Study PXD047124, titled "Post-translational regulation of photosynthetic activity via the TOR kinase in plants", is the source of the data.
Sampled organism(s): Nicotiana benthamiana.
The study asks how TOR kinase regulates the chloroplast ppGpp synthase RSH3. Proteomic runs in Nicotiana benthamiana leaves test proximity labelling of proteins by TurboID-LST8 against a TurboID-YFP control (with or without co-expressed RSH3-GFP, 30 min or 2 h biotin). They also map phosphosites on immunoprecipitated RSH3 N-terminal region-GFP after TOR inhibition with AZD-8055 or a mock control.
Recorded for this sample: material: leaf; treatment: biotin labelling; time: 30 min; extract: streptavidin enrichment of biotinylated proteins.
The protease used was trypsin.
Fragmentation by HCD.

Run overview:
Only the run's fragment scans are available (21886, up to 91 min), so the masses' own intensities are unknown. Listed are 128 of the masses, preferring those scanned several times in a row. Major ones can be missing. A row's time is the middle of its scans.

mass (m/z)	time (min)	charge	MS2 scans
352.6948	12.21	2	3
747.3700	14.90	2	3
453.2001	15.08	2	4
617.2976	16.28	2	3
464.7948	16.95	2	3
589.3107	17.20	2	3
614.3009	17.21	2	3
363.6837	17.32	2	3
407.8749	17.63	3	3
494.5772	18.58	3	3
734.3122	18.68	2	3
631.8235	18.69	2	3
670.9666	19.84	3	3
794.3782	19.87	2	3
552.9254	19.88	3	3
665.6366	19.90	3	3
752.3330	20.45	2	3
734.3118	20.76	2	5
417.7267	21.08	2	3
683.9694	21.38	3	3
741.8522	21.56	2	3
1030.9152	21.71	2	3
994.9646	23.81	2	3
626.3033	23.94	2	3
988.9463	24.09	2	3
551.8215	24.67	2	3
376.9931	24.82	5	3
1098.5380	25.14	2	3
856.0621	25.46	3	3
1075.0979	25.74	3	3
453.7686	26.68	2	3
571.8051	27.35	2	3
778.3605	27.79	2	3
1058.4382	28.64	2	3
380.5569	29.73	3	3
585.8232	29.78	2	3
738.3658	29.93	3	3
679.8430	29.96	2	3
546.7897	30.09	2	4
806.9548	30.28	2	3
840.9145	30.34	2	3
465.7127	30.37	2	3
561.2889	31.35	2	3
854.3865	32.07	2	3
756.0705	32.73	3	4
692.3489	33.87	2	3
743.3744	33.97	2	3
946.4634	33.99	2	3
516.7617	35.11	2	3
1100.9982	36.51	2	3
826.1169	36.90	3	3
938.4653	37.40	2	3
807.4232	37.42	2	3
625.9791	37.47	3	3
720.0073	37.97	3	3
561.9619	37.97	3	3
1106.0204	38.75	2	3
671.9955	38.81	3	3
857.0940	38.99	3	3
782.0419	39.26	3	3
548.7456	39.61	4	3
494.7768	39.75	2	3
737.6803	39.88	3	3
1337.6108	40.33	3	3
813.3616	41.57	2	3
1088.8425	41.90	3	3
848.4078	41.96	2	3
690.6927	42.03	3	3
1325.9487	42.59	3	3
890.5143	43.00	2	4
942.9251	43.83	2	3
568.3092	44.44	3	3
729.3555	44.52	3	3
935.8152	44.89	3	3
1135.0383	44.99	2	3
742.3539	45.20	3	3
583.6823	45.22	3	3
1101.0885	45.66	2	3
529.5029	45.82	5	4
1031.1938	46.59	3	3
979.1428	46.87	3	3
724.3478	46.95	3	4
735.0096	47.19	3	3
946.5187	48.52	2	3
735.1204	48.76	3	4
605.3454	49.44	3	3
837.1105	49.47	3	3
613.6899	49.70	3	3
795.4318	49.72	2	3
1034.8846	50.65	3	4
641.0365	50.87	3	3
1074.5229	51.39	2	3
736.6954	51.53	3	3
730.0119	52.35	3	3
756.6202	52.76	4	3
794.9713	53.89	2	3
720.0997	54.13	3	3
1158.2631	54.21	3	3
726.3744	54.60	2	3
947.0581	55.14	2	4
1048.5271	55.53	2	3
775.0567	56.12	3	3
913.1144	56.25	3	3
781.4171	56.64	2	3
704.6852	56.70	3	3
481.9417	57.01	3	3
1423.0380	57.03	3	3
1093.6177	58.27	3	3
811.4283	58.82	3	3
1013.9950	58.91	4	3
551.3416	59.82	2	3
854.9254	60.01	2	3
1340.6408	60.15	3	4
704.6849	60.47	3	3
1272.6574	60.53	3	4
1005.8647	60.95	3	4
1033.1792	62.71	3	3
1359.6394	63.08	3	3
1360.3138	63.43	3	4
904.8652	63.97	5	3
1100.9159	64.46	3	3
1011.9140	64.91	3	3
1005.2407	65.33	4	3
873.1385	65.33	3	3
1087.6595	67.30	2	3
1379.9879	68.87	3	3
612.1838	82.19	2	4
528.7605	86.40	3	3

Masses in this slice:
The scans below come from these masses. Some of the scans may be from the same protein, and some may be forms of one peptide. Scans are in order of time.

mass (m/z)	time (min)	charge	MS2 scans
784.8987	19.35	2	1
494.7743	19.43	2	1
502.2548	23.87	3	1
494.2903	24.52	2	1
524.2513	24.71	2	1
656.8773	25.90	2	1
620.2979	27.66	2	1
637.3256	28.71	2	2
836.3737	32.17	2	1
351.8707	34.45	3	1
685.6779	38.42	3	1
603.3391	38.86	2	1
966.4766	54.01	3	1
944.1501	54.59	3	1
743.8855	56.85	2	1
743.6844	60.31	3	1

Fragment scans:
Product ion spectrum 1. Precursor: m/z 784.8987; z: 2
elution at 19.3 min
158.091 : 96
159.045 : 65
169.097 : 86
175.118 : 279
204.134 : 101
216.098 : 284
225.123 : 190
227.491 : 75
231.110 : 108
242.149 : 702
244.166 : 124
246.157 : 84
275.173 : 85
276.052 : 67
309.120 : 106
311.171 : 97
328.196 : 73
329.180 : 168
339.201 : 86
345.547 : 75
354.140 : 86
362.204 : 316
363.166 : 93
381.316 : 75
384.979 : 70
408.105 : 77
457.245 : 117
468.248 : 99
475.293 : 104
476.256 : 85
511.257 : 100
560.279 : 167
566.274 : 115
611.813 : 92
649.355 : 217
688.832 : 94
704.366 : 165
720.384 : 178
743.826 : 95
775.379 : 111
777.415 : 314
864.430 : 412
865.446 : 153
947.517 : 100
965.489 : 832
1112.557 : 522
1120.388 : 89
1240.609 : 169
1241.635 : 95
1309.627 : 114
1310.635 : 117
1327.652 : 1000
Ranking:
1. IQSQFTSGASSISQK (secure, 99%)
From: Bifunctional aspartate aminotransferase and glutamate/aspartate-prephenate aminotransferase (LOC104225971, A0A1U7WPG8, Nicotiana sylvestris)
What each peak is:
1327.652,y13
965.489,y10
242.149,b2
1112.557,y11
864.430,y9
362.204,y3
777.415,y8
216.098,internal QS
649.355,y6
225.123,b2-NH3
720.384,y7
1240.609,y12
329.180,b3
1310.635,y13-NH3
457.245,b4
1309.627,y13-H2O
475.293,y4
311.171,b3-H2O
363.166,internal SQF
611.813,y12-H2O²⁺
275.173,y2

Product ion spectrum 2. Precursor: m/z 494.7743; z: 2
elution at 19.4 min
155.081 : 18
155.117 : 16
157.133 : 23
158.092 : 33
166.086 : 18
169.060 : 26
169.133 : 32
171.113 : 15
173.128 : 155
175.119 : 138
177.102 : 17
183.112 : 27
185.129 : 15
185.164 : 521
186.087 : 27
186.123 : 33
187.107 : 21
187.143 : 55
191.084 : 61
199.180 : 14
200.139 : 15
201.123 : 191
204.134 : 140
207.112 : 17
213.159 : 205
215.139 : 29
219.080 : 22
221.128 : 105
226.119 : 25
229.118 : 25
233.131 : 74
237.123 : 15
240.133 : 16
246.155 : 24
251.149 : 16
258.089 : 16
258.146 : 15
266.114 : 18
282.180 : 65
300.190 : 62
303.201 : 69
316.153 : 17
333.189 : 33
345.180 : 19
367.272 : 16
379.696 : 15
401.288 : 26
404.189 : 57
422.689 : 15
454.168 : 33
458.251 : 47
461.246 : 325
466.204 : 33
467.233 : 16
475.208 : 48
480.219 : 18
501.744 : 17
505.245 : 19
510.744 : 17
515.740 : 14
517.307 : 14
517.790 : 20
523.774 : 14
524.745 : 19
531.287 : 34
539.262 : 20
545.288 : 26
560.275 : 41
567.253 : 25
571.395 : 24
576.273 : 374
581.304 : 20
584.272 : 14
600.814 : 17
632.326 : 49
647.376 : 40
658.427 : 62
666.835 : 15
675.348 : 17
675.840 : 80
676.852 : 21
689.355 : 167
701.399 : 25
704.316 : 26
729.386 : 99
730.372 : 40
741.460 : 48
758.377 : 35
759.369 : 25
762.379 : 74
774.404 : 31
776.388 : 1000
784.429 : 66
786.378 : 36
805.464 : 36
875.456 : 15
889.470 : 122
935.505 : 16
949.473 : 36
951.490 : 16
Ranking:
1. VLSLDGASAR (secure, 99%)
From: Cytosolic oligopeptidase A (LOC107792416, A0AC58T090, Nicotiana tabacum)
What each peak is:
776.388,y8
185.164,a2
576.273,y6
461.246,y5
213.159,b2
201.123,internal LS
689.355,y7
173.128,internal LS-CO
175.119,y1
889.470,y9
282.180,b3-H2O
300.190,b3
758.377,y8-H2O
333.189,y3
158.092,y1-NH3
183.112,internal LS-H2O
229.118,internal LD
246.155,y2
345.180,y7²⁺
379.696,y8-H2O²⁺

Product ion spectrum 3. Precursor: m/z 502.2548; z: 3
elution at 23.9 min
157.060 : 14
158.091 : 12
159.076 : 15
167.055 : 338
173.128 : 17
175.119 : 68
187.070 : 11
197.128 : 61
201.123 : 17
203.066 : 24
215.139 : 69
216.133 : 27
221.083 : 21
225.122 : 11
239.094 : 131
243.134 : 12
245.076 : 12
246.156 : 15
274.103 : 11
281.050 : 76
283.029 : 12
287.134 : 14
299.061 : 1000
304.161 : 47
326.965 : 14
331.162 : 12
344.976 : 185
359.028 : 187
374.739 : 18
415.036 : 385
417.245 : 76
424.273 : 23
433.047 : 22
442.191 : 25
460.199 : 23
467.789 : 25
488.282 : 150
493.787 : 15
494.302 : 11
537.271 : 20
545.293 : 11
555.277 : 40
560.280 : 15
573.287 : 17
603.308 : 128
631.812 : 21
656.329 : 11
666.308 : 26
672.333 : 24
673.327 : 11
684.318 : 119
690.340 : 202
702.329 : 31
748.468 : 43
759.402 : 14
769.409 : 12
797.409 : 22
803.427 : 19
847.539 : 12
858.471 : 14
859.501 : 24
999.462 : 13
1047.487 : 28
Ranking:
1. EISKDEISDALER (secure, 99%)
From: ATP-dependent zinc metalloprotease FTSH, chloroplastic (FTSH, O82150, Nicotiana tabacum)
What each peak is:
690.340,y6
488.282,y4
603.308,y5
684.318,b6-H2O
417.245,y3
215.139,a2
175.119,y1
304.161,y2
555.277,b5-H2O
702.329,b6
1047.487,y9
672.333,y6-H2O
460.199,internal SKDE
797.409,b7-H2O
631.812,y11²⁺
803.427,y7
573.287,b5
287.134,y2-NH3
999.462,b9-H2O
331.162,internal SKD
243.134,b2
158.091,y1-NH3
225.122,b2-H2O
274.103,internal SDA
545.293,a5

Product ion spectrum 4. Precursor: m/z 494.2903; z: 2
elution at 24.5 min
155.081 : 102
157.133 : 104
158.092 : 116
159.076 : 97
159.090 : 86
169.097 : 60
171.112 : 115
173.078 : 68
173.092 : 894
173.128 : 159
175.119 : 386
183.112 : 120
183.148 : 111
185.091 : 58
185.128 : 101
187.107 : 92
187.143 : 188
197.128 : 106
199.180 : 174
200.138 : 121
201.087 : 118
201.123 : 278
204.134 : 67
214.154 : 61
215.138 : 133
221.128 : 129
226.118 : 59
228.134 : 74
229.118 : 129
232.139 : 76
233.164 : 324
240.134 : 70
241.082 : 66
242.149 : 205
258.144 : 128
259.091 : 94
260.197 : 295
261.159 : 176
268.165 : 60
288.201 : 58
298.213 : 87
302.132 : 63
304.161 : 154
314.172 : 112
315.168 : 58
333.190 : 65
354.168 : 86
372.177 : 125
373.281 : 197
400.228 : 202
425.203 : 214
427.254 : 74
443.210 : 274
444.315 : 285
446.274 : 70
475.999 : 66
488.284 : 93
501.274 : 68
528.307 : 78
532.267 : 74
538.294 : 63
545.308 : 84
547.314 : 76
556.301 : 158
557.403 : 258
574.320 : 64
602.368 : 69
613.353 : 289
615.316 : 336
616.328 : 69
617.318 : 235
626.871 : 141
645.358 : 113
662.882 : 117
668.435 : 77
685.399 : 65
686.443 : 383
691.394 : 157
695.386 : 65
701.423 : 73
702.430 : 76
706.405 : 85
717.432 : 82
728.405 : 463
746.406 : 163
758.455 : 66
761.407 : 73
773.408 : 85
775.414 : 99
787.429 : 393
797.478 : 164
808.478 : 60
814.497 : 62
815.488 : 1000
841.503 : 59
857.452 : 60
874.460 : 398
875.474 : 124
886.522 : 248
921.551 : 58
Ranking:
1. TAEEIALLK (secure, 99%)
From: Eukaryotic translation initiation factor 3 subunit L (LOC104230924, A0A1U7X6P0, Nicotiana sylvestris)
What each peak is:
815.488,y7
173.092,b2
686.443,y6
260.197,y2
444.315,y4
443.210,internal AEEI
557.403,y5
886.522,y8
373.281,y3
797.478,y7-H2O
372.177,internal EEI
314.172,internal EIA
155.081,b2-H2O
298.213,internal IAL
354.168,internal EEI-H2O
668.435,y6-H2O
427.254,internal EIAL
302.132,b3

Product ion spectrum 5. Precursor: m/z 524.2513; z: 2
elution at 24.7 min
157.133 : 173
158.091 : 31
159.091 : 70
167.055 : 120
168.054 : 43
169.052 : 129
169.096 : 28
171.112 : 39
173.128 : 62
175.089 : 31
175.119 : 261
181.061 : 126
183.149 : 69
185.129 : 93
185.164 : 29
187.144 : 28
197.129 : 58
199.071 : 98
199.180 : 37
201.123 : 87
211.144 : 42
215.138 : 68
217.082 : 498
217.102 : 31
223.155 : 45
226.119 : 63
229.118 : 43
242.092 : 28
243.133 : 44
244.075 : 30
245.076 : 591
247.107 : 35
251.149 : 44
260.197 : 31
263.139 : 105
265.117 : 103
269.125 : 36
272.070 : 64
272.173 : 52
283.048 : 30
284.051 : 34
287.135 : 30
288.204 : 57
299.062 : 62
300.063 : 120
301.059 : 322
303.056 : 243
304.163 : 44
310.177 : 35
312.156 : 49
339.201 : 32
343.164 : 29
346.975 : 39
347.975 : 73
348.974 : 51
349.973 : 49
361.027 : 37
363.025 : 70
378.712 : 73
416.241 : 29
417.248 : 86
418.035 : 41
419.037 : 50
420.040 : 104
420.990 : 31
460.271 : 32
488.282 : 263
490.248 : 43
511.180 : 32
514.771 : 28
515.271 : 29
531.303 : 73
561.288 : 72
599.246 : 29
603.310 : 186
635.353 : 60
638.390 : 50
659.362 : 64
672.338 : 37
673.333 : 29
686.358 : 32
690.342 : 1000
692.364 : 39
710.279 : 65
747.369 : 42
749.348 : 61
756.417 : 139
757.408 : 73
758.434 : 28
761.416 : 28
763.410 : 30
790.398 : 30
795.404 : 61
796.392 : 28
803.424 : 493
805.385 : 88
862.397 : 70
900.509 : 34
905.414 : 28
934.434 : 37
Against scan 3, the neutral mass is about 457.25 Da lighter. Recurring here: scan 3's y1, y2, y3, y4, y5, y6 and y7. Moved by the same mass: scan 3's b6 to 245.076 (b2 here).
Ranking:
1. DEISDALER (secure, 99%)
From: ATP-dependent zinc metalloprotease FTSH, chloroplastic (FTSH, O82150, Nicotiana tabacum)
What each peak is:
690.342,y6
245.076,b2
217.082,a2
803.424,y7
488.282,y4
175.119,y1
603.310,y5
417.248,y3
304.163,y2
158.091,y1-NH3
287.135,y2-NH3

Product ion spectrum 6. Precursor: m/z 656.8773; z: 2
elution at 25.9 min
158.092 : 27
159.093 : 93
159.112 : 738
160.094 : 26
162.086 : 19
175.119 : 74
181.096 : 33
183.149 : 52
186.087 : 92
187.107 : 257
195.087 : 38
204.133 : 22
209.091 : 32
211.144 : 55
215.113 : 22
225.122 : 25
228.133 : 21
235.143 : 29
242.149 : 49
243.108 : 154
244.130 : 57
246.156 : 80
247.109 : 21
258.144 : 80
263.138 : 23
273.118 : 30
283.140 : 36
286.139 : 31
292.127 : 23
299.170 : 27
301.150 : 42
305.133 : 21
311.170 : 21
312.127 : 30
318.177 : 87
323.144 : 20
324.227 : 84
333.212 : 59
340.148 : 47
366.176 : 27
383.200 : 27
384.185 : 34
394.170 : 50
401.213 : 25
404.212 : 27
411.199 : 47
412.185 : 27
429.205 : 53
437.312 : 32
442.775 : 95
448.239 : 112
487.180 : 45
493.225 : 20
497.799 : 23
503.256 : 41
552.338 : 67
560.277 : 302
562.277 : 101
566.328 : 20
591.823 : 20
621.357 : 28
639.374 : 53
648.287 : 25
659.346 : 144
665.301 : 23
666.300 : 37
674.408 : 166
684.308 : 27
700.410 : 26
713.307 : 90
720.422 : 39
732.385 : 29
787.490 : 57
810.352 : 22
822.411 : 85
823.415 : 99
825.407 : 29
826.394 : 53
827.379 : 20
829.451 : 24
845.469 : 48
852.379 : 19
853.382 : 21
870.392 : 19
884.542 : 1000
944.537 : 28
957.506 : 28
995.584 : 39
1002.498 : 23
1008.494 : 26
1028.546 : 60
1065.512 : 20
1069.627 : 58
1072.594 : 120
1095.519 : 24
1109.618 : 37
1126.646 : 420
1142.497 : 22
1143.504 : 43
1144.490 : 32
Ranking:
1. SVGGQPIIIDSVK (secure, 99%)
From: glutamate-1-semialdehyde 2,1-aminomutase (LOC104237424, A0A1U7XTS3, Nicotiana sylvestris)
What each peak is:
884.542,y8
159.112,a2
1126.646,y11
187.107,b2
674.408,y6
243.108,internal GGQ
448.239,y4
442.775,y8²⁺
186.087,internal GQ
324.227,internal PII
552.338,internal PIIID
333.212,y3
1069.627,y10
787.490,y7
244.130,b3
211.144,internal PI
639.374,internal PIIIDS
429.205,b5
183.149,internal PI-CO
411.199,b5-H2O
301.150,b4
1109.618,y11-NH3
283.140,b4-H2O
437.312,internal PIII
412.185,b5-NH3
158.092,internal GQ-CO
401.213,a5
497.799,y9-H2O²⁺
Further peaks fit a co-eluting peptide: IQGAVLNTIAEGK/2 at m/z 657.37, with y2 204.133, b2 242.149, b3 299.170, y4 404.212, y7 732.385, y8 845.469, y9 944.537, y11 1072.594

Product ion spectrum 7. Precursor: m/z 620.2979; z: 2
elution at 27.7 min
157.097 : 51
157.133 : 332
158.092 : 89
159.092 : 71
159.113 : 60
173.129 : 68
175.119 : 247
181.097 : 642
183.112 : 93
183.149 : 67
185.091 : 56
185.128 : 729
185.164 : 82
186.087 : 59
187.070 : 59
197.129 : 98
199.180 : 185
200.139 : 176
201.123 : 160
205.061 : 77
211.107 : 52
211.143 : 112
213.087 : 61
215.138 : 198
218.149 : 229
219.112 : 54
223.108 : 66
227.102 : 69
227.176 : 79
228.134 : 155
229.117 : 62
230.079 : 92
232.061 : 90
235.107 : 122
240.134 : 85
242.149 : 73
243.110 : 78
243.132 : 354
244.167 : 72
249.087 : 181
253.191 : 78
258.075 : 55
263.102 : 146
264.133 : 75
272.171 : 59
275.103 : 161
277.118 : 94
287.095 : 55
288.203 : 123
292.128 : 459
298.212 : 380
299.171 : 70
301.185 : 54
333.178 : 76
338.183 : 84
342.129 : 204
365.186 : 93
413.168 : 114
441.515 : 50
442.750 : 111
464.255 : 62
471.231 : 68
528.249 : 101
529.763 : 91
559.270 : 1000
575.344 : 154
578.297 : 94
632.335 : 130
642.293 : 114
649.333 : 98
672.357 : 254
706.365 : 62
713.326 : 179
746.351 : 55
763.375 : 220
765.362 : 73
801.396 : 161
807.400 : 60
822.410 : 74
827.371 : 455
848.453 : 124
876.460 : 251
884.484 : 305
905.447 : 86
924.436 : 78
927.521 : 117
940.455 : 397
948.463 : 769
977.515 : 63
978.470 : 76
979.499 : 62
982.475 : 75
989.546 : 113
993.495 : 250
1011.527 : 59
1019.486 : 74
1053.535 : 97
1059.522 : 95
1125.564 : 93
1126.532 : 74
Ranking:
1. YQFELPEDAK (secure, 99%)
From: Clustered mitochondria protein homolog (LOC104215106, A0A1U7VMR5, Nicotiana sylvestris)
What each peak is:
559.270,y5
948.463,y8
292.128,b2
672.357,y6
218.149,y2
342.129,internal PED
200.139,y2-H2O
801.396,y7
275.103,b2-NH3
201.123,y2-NH3
413.168,internal PEDA
529.763,y9-H2O²⁺
333.178,y3
264.133,a2
Further peaks fit a co-eluting peptide: IAILNANYM(ox)AK/2 at m/z 619.33, with b2 185.128, b3 298.212, y3 365.186, y4 528.249, y5 642.293, y6 713.326, y7 827.371, y8 940.455, y9 1053.535

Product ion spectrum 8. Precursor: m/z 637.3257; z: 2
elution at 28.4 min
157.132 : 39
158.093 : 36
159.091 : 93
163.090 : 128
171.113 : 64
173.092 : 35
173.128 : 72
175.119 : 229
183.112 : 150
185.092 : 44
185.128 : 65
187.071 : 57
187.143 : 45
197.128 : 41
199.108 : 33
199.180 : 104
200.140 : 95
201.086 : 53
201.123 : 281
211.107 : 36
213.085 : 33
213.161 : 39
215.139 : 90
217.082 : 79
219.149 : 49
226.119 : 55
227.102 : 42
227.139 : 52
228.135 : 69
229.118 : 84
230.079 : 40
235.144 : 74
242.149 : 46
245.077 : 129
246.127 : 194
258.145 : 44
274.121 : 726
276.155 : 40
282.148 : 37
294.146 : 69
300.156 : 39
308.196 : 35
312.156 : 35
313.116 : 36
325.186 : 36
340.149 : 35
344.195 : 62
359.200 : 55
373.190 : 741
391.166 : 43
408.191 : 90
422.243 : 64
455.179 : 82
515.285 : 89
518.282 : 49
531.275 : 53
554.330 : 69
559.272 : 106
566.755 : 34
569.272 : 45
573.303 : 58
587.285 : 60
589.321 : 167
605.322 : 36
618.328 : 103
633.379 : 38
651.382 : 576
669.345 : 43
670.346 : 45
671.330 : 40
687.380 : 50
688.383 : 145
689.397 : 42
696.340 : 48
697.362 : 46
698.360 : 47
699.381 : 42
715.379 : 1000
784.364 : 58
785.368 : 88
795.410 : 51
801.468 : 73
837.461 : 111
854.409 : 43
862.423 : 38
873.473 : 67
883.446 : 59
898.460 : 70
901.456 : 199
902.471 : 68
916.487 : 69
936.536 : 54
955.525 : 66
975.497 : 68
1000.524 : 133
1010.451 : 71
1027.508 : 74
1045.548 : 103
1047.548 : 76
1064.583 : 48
Ranking:
1. EVEDLVALEEK (probable, 90%)
From: Dynamin-like protein ARC5 isoform X1 (LOC104246994, A0A1U7YPQ9, Nicotiana sylvestris)
What each peak is:
201.123,a2
589.321,y5
688.383,y6
1045.548,y9
229.118,b2
455.179,b4-H2O
801.468,y7
916.487,y8
518.282,y4
258.145,y2-H2O
276.155,y2
211.107,b2-H2O
340.149,b3-H2O

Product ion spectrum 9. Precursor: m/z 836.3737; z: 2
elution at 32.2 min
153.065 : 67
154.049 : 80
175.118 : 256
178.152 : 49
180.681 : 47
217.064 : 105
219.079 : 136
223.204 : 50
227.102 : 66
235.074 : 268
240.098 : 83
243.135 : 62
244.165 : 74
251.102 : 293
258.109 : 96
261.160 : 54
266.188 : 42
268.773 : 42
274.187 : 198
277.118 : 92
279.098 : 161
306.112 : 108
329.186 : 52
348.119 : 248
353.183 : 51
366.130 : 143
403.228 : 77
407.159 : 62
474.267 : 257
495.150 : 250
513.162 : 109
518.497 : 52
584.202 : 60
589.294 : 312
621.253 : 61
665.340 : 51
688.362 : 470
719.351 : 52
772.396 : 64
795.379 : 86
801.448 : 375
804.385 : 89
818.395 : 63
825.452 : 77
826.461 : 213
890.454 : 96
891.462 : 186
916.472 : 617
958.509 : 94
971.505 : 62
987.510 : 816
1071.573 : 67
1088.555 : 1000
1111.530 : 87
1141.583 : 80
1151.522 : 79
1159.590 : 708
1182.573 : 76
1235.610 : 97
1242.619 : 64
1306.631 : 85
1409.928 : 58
Ranking:
1. DYSM(ox)ATADIVDAEVR (probable, 90%)
From: a variant or close relative of ATP-dependent zinc metalloprotease FTSH, chloroplastic (FTSH, O82150, Nicotiana tabacum)
What each peak is:
1088.555,y10
987.510,y9
1159.590,y11
916.472,y8
688.362,y6
801.448,y7
589.294,y5
251.102,a2
235.074,internal SM(ox)
474.267,y4
175.118,y1
495.150,b4-H2O
348.119,b3-H2O
274.187,y2
279.098,b2
366.130,b3
219.079,internal M(ox)A
513.162,b4
306.112,internal SM(ox)A
217.064,internal SM(ox)-H2O
804.385,prec-CH4SO²⁺
1306.631,y12
1141.583,y11-H2O
403.228,y3
407.159,internal SM(ox)AT
621.253,b6-CH4SO
584.202,b5

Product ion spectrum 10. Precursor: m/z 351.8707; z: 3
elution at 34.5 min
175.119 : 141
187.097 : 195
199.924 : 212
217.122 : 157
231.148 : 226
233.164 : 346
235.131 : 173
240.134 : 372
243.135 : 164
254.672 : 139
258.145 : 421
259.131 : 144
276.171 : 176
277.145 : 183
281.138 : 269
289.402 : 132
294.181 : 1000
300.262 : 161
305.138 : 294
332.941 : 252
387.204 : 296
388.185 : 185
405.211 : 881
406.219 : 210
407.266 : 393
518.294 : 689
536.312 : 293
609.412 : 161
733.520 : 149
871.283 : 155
Ranking:
1. KEFIEIFK (uncertain, 50%)
2. KEFLEIFK (uncertain, 50%)
From: a variant or close relative of Probable glutathione S-transferase (Q03666, Nicotiana tabacum)
What each peak is (best match):
294.181,y2
405.211,b3
518.294,b4
258.145,b2
407.266,y3
240.134,b2-H2O
387.204,b3-H2O
536.312,y4
388.185,b3-NH3
276.171,y2-H2O
243.135,internal IE

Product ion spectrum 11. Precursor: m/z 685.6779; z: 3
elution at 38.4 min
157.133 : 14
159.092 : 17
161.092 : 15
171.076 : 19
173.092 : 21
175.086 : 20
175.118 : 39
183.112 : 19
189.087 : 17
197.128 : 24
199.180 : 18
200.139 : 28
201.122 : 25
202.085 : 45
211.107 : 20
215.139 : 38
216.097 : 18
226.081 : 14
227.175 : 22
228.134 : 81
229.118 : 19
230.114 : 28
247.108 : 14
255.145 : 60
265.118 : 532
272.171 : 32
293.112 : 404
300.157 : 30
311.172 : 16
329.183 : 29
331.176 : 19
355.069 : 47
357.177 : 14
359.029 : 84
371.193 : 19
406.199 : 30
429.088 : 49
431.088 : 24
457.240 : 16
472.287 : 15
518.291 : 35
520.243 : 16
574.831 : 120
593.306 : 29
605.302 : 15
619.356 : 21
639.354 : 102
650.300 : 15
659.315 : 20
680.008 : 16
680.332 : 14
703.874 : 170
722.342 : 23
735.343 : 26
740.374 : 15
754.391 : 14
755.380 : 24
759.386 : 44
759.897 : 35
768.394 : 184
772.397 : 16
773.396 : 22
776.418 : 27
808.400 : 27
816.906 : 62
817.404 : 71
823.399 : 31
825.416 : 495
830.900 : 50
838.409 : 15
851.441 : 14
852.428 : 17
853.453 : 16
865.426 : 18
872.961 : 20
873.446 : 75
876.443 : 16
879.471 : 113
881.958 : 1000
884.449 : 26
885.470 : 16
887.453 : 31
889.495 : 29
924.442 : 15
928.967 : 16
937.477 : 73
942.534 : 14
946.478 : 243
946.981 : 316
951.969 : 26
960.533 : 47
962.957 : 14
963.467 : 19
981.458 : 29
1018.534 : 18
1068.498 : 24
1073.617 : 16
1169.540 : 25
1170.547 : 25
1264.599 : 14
Ranking:
1. YELNEEELRPYFSLPR (secure, 99%)
From: Cytosolic oligopeptidase A (LOC107792416, A0AC58T090, Nicotiana tabacum)
What each peak is:
881.958,y14²⁺
265.118,a2
825.416,y13²⁺
293.112,b2
946.981,y15²⁺ M+1
946.478,y15²⁺
768.394,y12²⁺
703.874,y11²⁺
574.831,y9²⁺
879.471,y7
639.354,y10²⁺
228.134,y4-NH3²⁺
873.446,y14-NH3²⁺
937.477,y15-H2O²⁺
817.404,y13-NH3²⁺ M+1
816.906,y13-NH3²⁺
255.145,y2-NH3
759.386,y12-H2O²⁺
175.118,y1
518.291,y8²⁺
272.171,y2
406.199,b3
201.122,internal SL
619.356,y5
872.961,y14-H2O²⁺
183.112,internal SL-H2O
520.243,b4
472.287,y4
357.177,internal ELN

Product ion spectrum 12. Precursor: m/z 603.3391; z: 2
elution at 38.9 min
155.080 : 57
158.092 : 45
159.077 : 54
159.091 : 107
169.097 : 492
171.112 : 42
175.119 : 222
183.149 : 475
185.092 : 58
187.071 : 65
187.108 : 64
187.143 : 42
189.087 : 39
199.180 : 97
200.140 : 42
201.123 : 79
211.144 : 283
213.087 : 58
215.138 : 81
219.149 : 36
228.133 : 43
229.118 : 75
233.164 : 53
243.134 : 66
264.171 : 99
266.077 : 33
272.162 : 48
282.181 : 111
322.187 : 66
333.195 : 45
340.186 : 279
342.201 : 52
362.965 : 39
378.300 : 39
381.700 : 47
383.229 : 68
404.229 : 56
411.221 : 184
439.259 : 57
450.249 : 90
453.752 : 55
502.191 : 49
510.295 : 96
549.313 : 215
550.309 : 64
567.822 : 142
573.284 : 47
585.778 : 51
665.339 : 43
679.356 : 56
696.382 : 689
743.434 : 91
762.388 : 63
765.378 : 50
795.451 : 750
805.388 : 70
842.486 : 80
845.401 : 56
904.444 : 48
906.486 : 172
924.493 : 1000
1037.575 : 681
Ranking:
1. APLEVFVQFR (secure, 99%)
From: Cytosolic oligopeptidase A (LOC107792416, A0AC58T090, Nicotiana tabacum)
What each peak is:
924.493,y7
795.451,y6
696.382,y5
1037.575,y8
169.097,b2
183.149,internal PL-CO
211.144,internal PL
340.186,internal PLE
175.119,y1
549.313,y4
411.221,b4
906.486,y7-H2O
567.822,y9²⁺
282.181,b3
264.171,b3-H2O
510.295,b5
450.249,y3
215.138,internal LE-CO
201.123,internal EV-CO
229.118,internal EV
383.229,a4
322.187,y2
243.134,internal LE
679.356,y5-NH3
342.201,internal LEV
158.092,y1-NH3
228.133,internal VQ
200.140,internal VQ-CO

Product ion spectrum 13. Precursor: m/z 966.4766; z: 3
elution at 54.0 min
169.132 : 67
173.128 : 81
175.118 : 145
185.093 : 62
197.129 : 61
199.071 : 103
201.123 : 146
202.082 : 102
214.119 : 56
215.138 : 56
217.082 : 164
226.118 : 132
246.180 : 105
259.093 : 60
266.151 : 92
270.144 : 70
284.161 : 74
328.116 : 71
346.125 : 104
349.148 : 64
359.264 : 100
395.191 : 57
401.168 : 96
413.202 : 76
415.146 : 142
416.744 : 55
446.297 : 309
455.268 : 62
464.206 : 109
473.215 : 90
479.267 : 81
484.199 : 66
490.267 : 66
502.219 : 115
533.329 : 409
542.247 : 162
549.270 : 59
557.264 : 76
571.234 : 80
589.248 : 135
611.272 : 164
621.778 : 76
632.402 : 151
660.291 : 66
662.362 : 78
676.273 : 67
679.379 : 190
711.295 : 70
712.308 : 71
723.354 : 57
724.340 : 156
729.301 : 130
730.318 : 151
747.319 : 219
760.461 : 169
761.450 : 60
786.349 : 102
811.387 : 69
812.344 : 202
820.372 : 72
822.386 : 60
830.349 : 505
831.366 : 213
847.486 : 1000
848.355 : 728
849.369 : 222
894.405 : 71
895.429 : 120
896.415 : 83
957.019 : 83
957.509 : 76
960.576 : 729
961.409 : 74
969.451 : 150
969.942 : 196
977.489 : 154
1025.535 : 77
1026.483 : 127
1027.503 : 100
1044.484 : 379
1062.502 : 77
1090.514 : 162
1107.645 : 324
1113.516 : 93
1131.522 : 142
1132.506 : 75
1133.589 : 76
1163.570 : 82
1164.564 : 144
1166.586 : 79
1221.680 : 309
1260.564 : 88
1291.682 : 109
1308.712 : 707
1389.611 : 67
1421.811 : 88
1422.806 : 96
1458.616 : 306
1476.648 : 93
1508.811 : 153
Ranking:
1. SPSETSSATPVSEESISNFISQVSSLVK (probable, 95%)
From: Biotin carboxyl carrier protein of acetyl-CoA carboxylase (LOC104211915, A0A1U7UYW6, Nicotiana sylvestris)
What each peak is:
847.486,y8
960.576,y9
848.355,b9
1308.712,y12
830.349,b9-H2O
533.329,y5
1044.484,b11
1107.645,y10
446.297,y4
1221.680,y11
1458.616,b15-H2O
747.319,b8
760.461,y7
217.082,internal SE
542.247,internal PVSEE
1508.811,y14
632.402,y6
201.123,internal SI
1131.522,b12
589.248,b6
729.301,b8-H2O
1026.483,b11-H2O
502.219,b5
1291.682,y12-NH3
246.180,y2
346.125,internal SEE
199.071,internal SE-H2O
202.082,internal SN
359.264,y3
401.168,b4
1422.806,y13 M+1
1113.516,b12-H2O
1476.648,b15
266.151,internal PVS-H2O
1260.564,b13
1421.811,y13
173.128,internal SI-CO
571.234,b6-H2O
1025.535,y19²⁺
413.202,internal PVSE
284.161,internal PVS
820.372,a9
328.116,internal SEE-H2O
270.144,internal ATP
169.132,internal PV-CO
676.273,b7
1389.611,b14
484.199,b5-H2O
185.093,b2
197.129,internal PV
259.093,internal EE
215.138,y4-NH3²⁺

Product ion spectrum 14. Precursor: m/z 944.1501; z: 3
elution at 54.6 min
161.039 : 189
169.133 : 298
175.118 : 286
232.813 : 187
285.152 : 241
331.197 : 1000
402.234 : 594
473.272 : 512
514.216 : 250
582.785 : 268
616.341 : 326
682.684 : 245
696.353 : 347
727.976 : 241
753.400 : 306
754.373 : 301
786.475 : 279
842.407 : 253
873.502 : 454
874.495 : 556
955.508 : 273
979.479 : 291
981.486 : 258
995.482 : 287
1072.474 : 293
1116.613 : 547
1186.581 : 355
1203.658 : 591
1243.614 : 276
Ranking:
1. ADVPELENLGFVEDVSGSVSSLLAAPSK (probable, 90%)
From: Clustered mitochondria protein homolog (LOC104215106, A0A1U7VMR5, Nicotiana sylvestris)
What each peak is:
331.197,y3
402.234,y4
1203.658,y13
1116.613,y12
473.272,y5
873.502,y9
696.353,internal PELENL
786.475,y8
981.486,b9

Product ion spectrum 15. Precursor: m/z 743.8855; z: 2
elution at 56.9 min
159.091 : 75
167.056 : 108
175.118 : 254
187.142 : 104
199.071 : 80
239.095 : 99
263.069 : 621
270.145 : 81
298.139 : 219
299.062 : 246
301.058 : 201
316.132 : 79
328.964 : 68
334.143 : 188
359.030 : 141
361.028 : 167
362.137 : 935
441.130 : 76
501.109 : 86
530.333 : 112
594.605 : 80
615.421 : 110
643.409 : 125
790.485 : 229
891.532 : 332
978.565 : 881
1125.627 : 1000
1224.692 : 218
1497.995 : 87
Ranking:
1. M(ox)DVFSTFIELLR (secure, 99%)
From: Cullin-associated NEDD8-dissociated protein 1 (LOC104214531, A0A1U7VL03, Nicotiana sylvestris)
What each peak is:
1125.627,y9
362.137,b3
978.565,y8
263.069,b2
891.532,y7
175.118,y1
790.485,y6
298.139,b3-CH4SO
1224.692,y10
334.143,a3
643.409,y5
530.333,y4
199.071,b2-CH4SO

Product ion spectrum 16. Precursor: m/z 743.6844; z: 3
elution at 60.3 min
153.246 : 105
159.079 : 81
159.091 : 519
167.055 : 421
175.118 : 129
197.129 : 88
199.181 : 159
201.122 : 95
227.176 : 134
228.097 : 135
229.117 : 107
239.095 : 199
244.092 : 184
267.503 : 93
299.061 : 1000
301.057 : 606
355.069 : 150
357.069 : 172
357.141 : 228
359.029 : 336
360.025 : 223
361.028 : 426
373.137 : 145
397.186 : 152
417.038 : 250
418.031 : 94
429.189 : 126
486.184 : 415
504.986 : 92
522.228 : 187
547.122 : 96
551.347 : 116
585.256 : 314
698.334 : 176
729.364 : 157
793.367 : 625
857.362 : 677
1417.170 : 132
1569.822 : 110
Ranking:
1. (ac)-ANEEVILLDFWPSM(ox)FGM(ox)R (probable, 90%)
From: Probable glutathione S-transferase (Q03666, Nicotiana tabacum) (or a close relative)
What each peak is:
857.362,y7
793.367,y7-CH4SO
159.091,imm W
486.184,b4
585.256,b5
357.141,b3
522.228,y8²⁺
698.334,b6
397.186,y7-CH4SO²⁺
373.137,internal NEE
228.097,b2
175.118,y1
429.189,y7²⁺

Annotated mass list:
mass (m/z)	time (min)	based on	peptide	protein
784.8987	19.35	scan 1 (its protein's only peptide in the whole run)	IQSQFTSGASSISQK	Bifunctional aspartate aminotransferase and glutamate/aspartate-prephenate aminotransferase (A0A1U7WPG8) (rests on one peptide)
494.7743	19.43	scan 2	VLSLDGASAR	Cytosolic oligopeptidase A (A0AC58T090)
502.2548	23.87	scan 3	EISKDEISDALER	FTSH
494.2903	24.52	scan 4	TAEEIALLK	Eukaryotic translation initiation factor 3 subunit L (A0A1U7X6P0)
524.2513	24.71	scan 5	DEISDALER	FTSH
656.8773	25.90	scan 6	SVGGQPIIIDSVK	glutamate-1-semialdehyde 2,1-aminomutase (A0A1U7XTS3)
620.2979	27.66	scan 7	YQFELPEDAK	Clustered mitochondria protein homolog (A0A1U7VMR5)
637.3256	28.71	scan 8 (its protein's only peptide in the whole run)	EVEDLVALEEK	Dynamin-like protein ARC5 isoform X1 (A0A1U7YPQ9) (rests on one peptide)
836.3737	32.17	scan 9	DYSM(ox)ATADIVDAEVR	a variant or close relative of FTSH
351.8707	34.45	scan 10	KEFIEIFK (I or L uncertain)	a variant or close relative of Probable glutathione S-transferase (Q03666)
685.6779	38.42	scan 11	YELNEEELRPYFSLPR	Cytosolic oligopeptidase A (A0AC58T090)
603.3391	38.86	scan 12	APLEVFVQFR	Cytosolic oligopeptidase A (A0AC58T090)
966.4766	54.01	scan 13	SPSETSSATPVSEESISNFISQVSSLVK	Biotin carboxyl carrier protein of acetyl-CoA carboxylase (A0A1U7UYW6)
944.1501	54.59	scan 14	ADVPELENLGFVEDVSGSVSSLLAAPSK	Clustered mitochondria protein homolog (A0A1U7VMR5)
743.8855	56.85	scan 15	M(ox)DVFSTFIELLR	Cullin-associated NEDD8-dissociated protein 1 (A0A1U7VL03)
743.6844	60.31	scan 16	(ac)-ANEEVILLDFWPSM(ox)FGM(ox)R	Probable glutathione S-transferase (Q03666) (or a close relative)

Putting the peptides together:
- Scans 2, 11 and 12: 3 peptides of Cytosolic oligopeptidase A (LOC107792416, A0AC58T090, Nicotiana tabacum). These scans cover residues 490-505, 578-587 and 807-816 of its 838 residues.
- Scans 3, 5 and 9: 3 peptides of ATP-dependent zinc metalloprotease FTSH, chloroplastic (FTSH, O82150, Nicotiana tabacum) or of its close relatives.
- Scans 7 and 14: 2 peptides of Clustered mitochondria protein homolog (LOC104215106, A0A1U7VMR5, Nicotiana sylvestris). These scans cover residues 210-237 and 953-962 of its 1418 residues.
- Scans 10 and 16: 2 peptides of Probable glutathione S-transferase (Q03666, Nicotiana tabacum) or of its close relatives.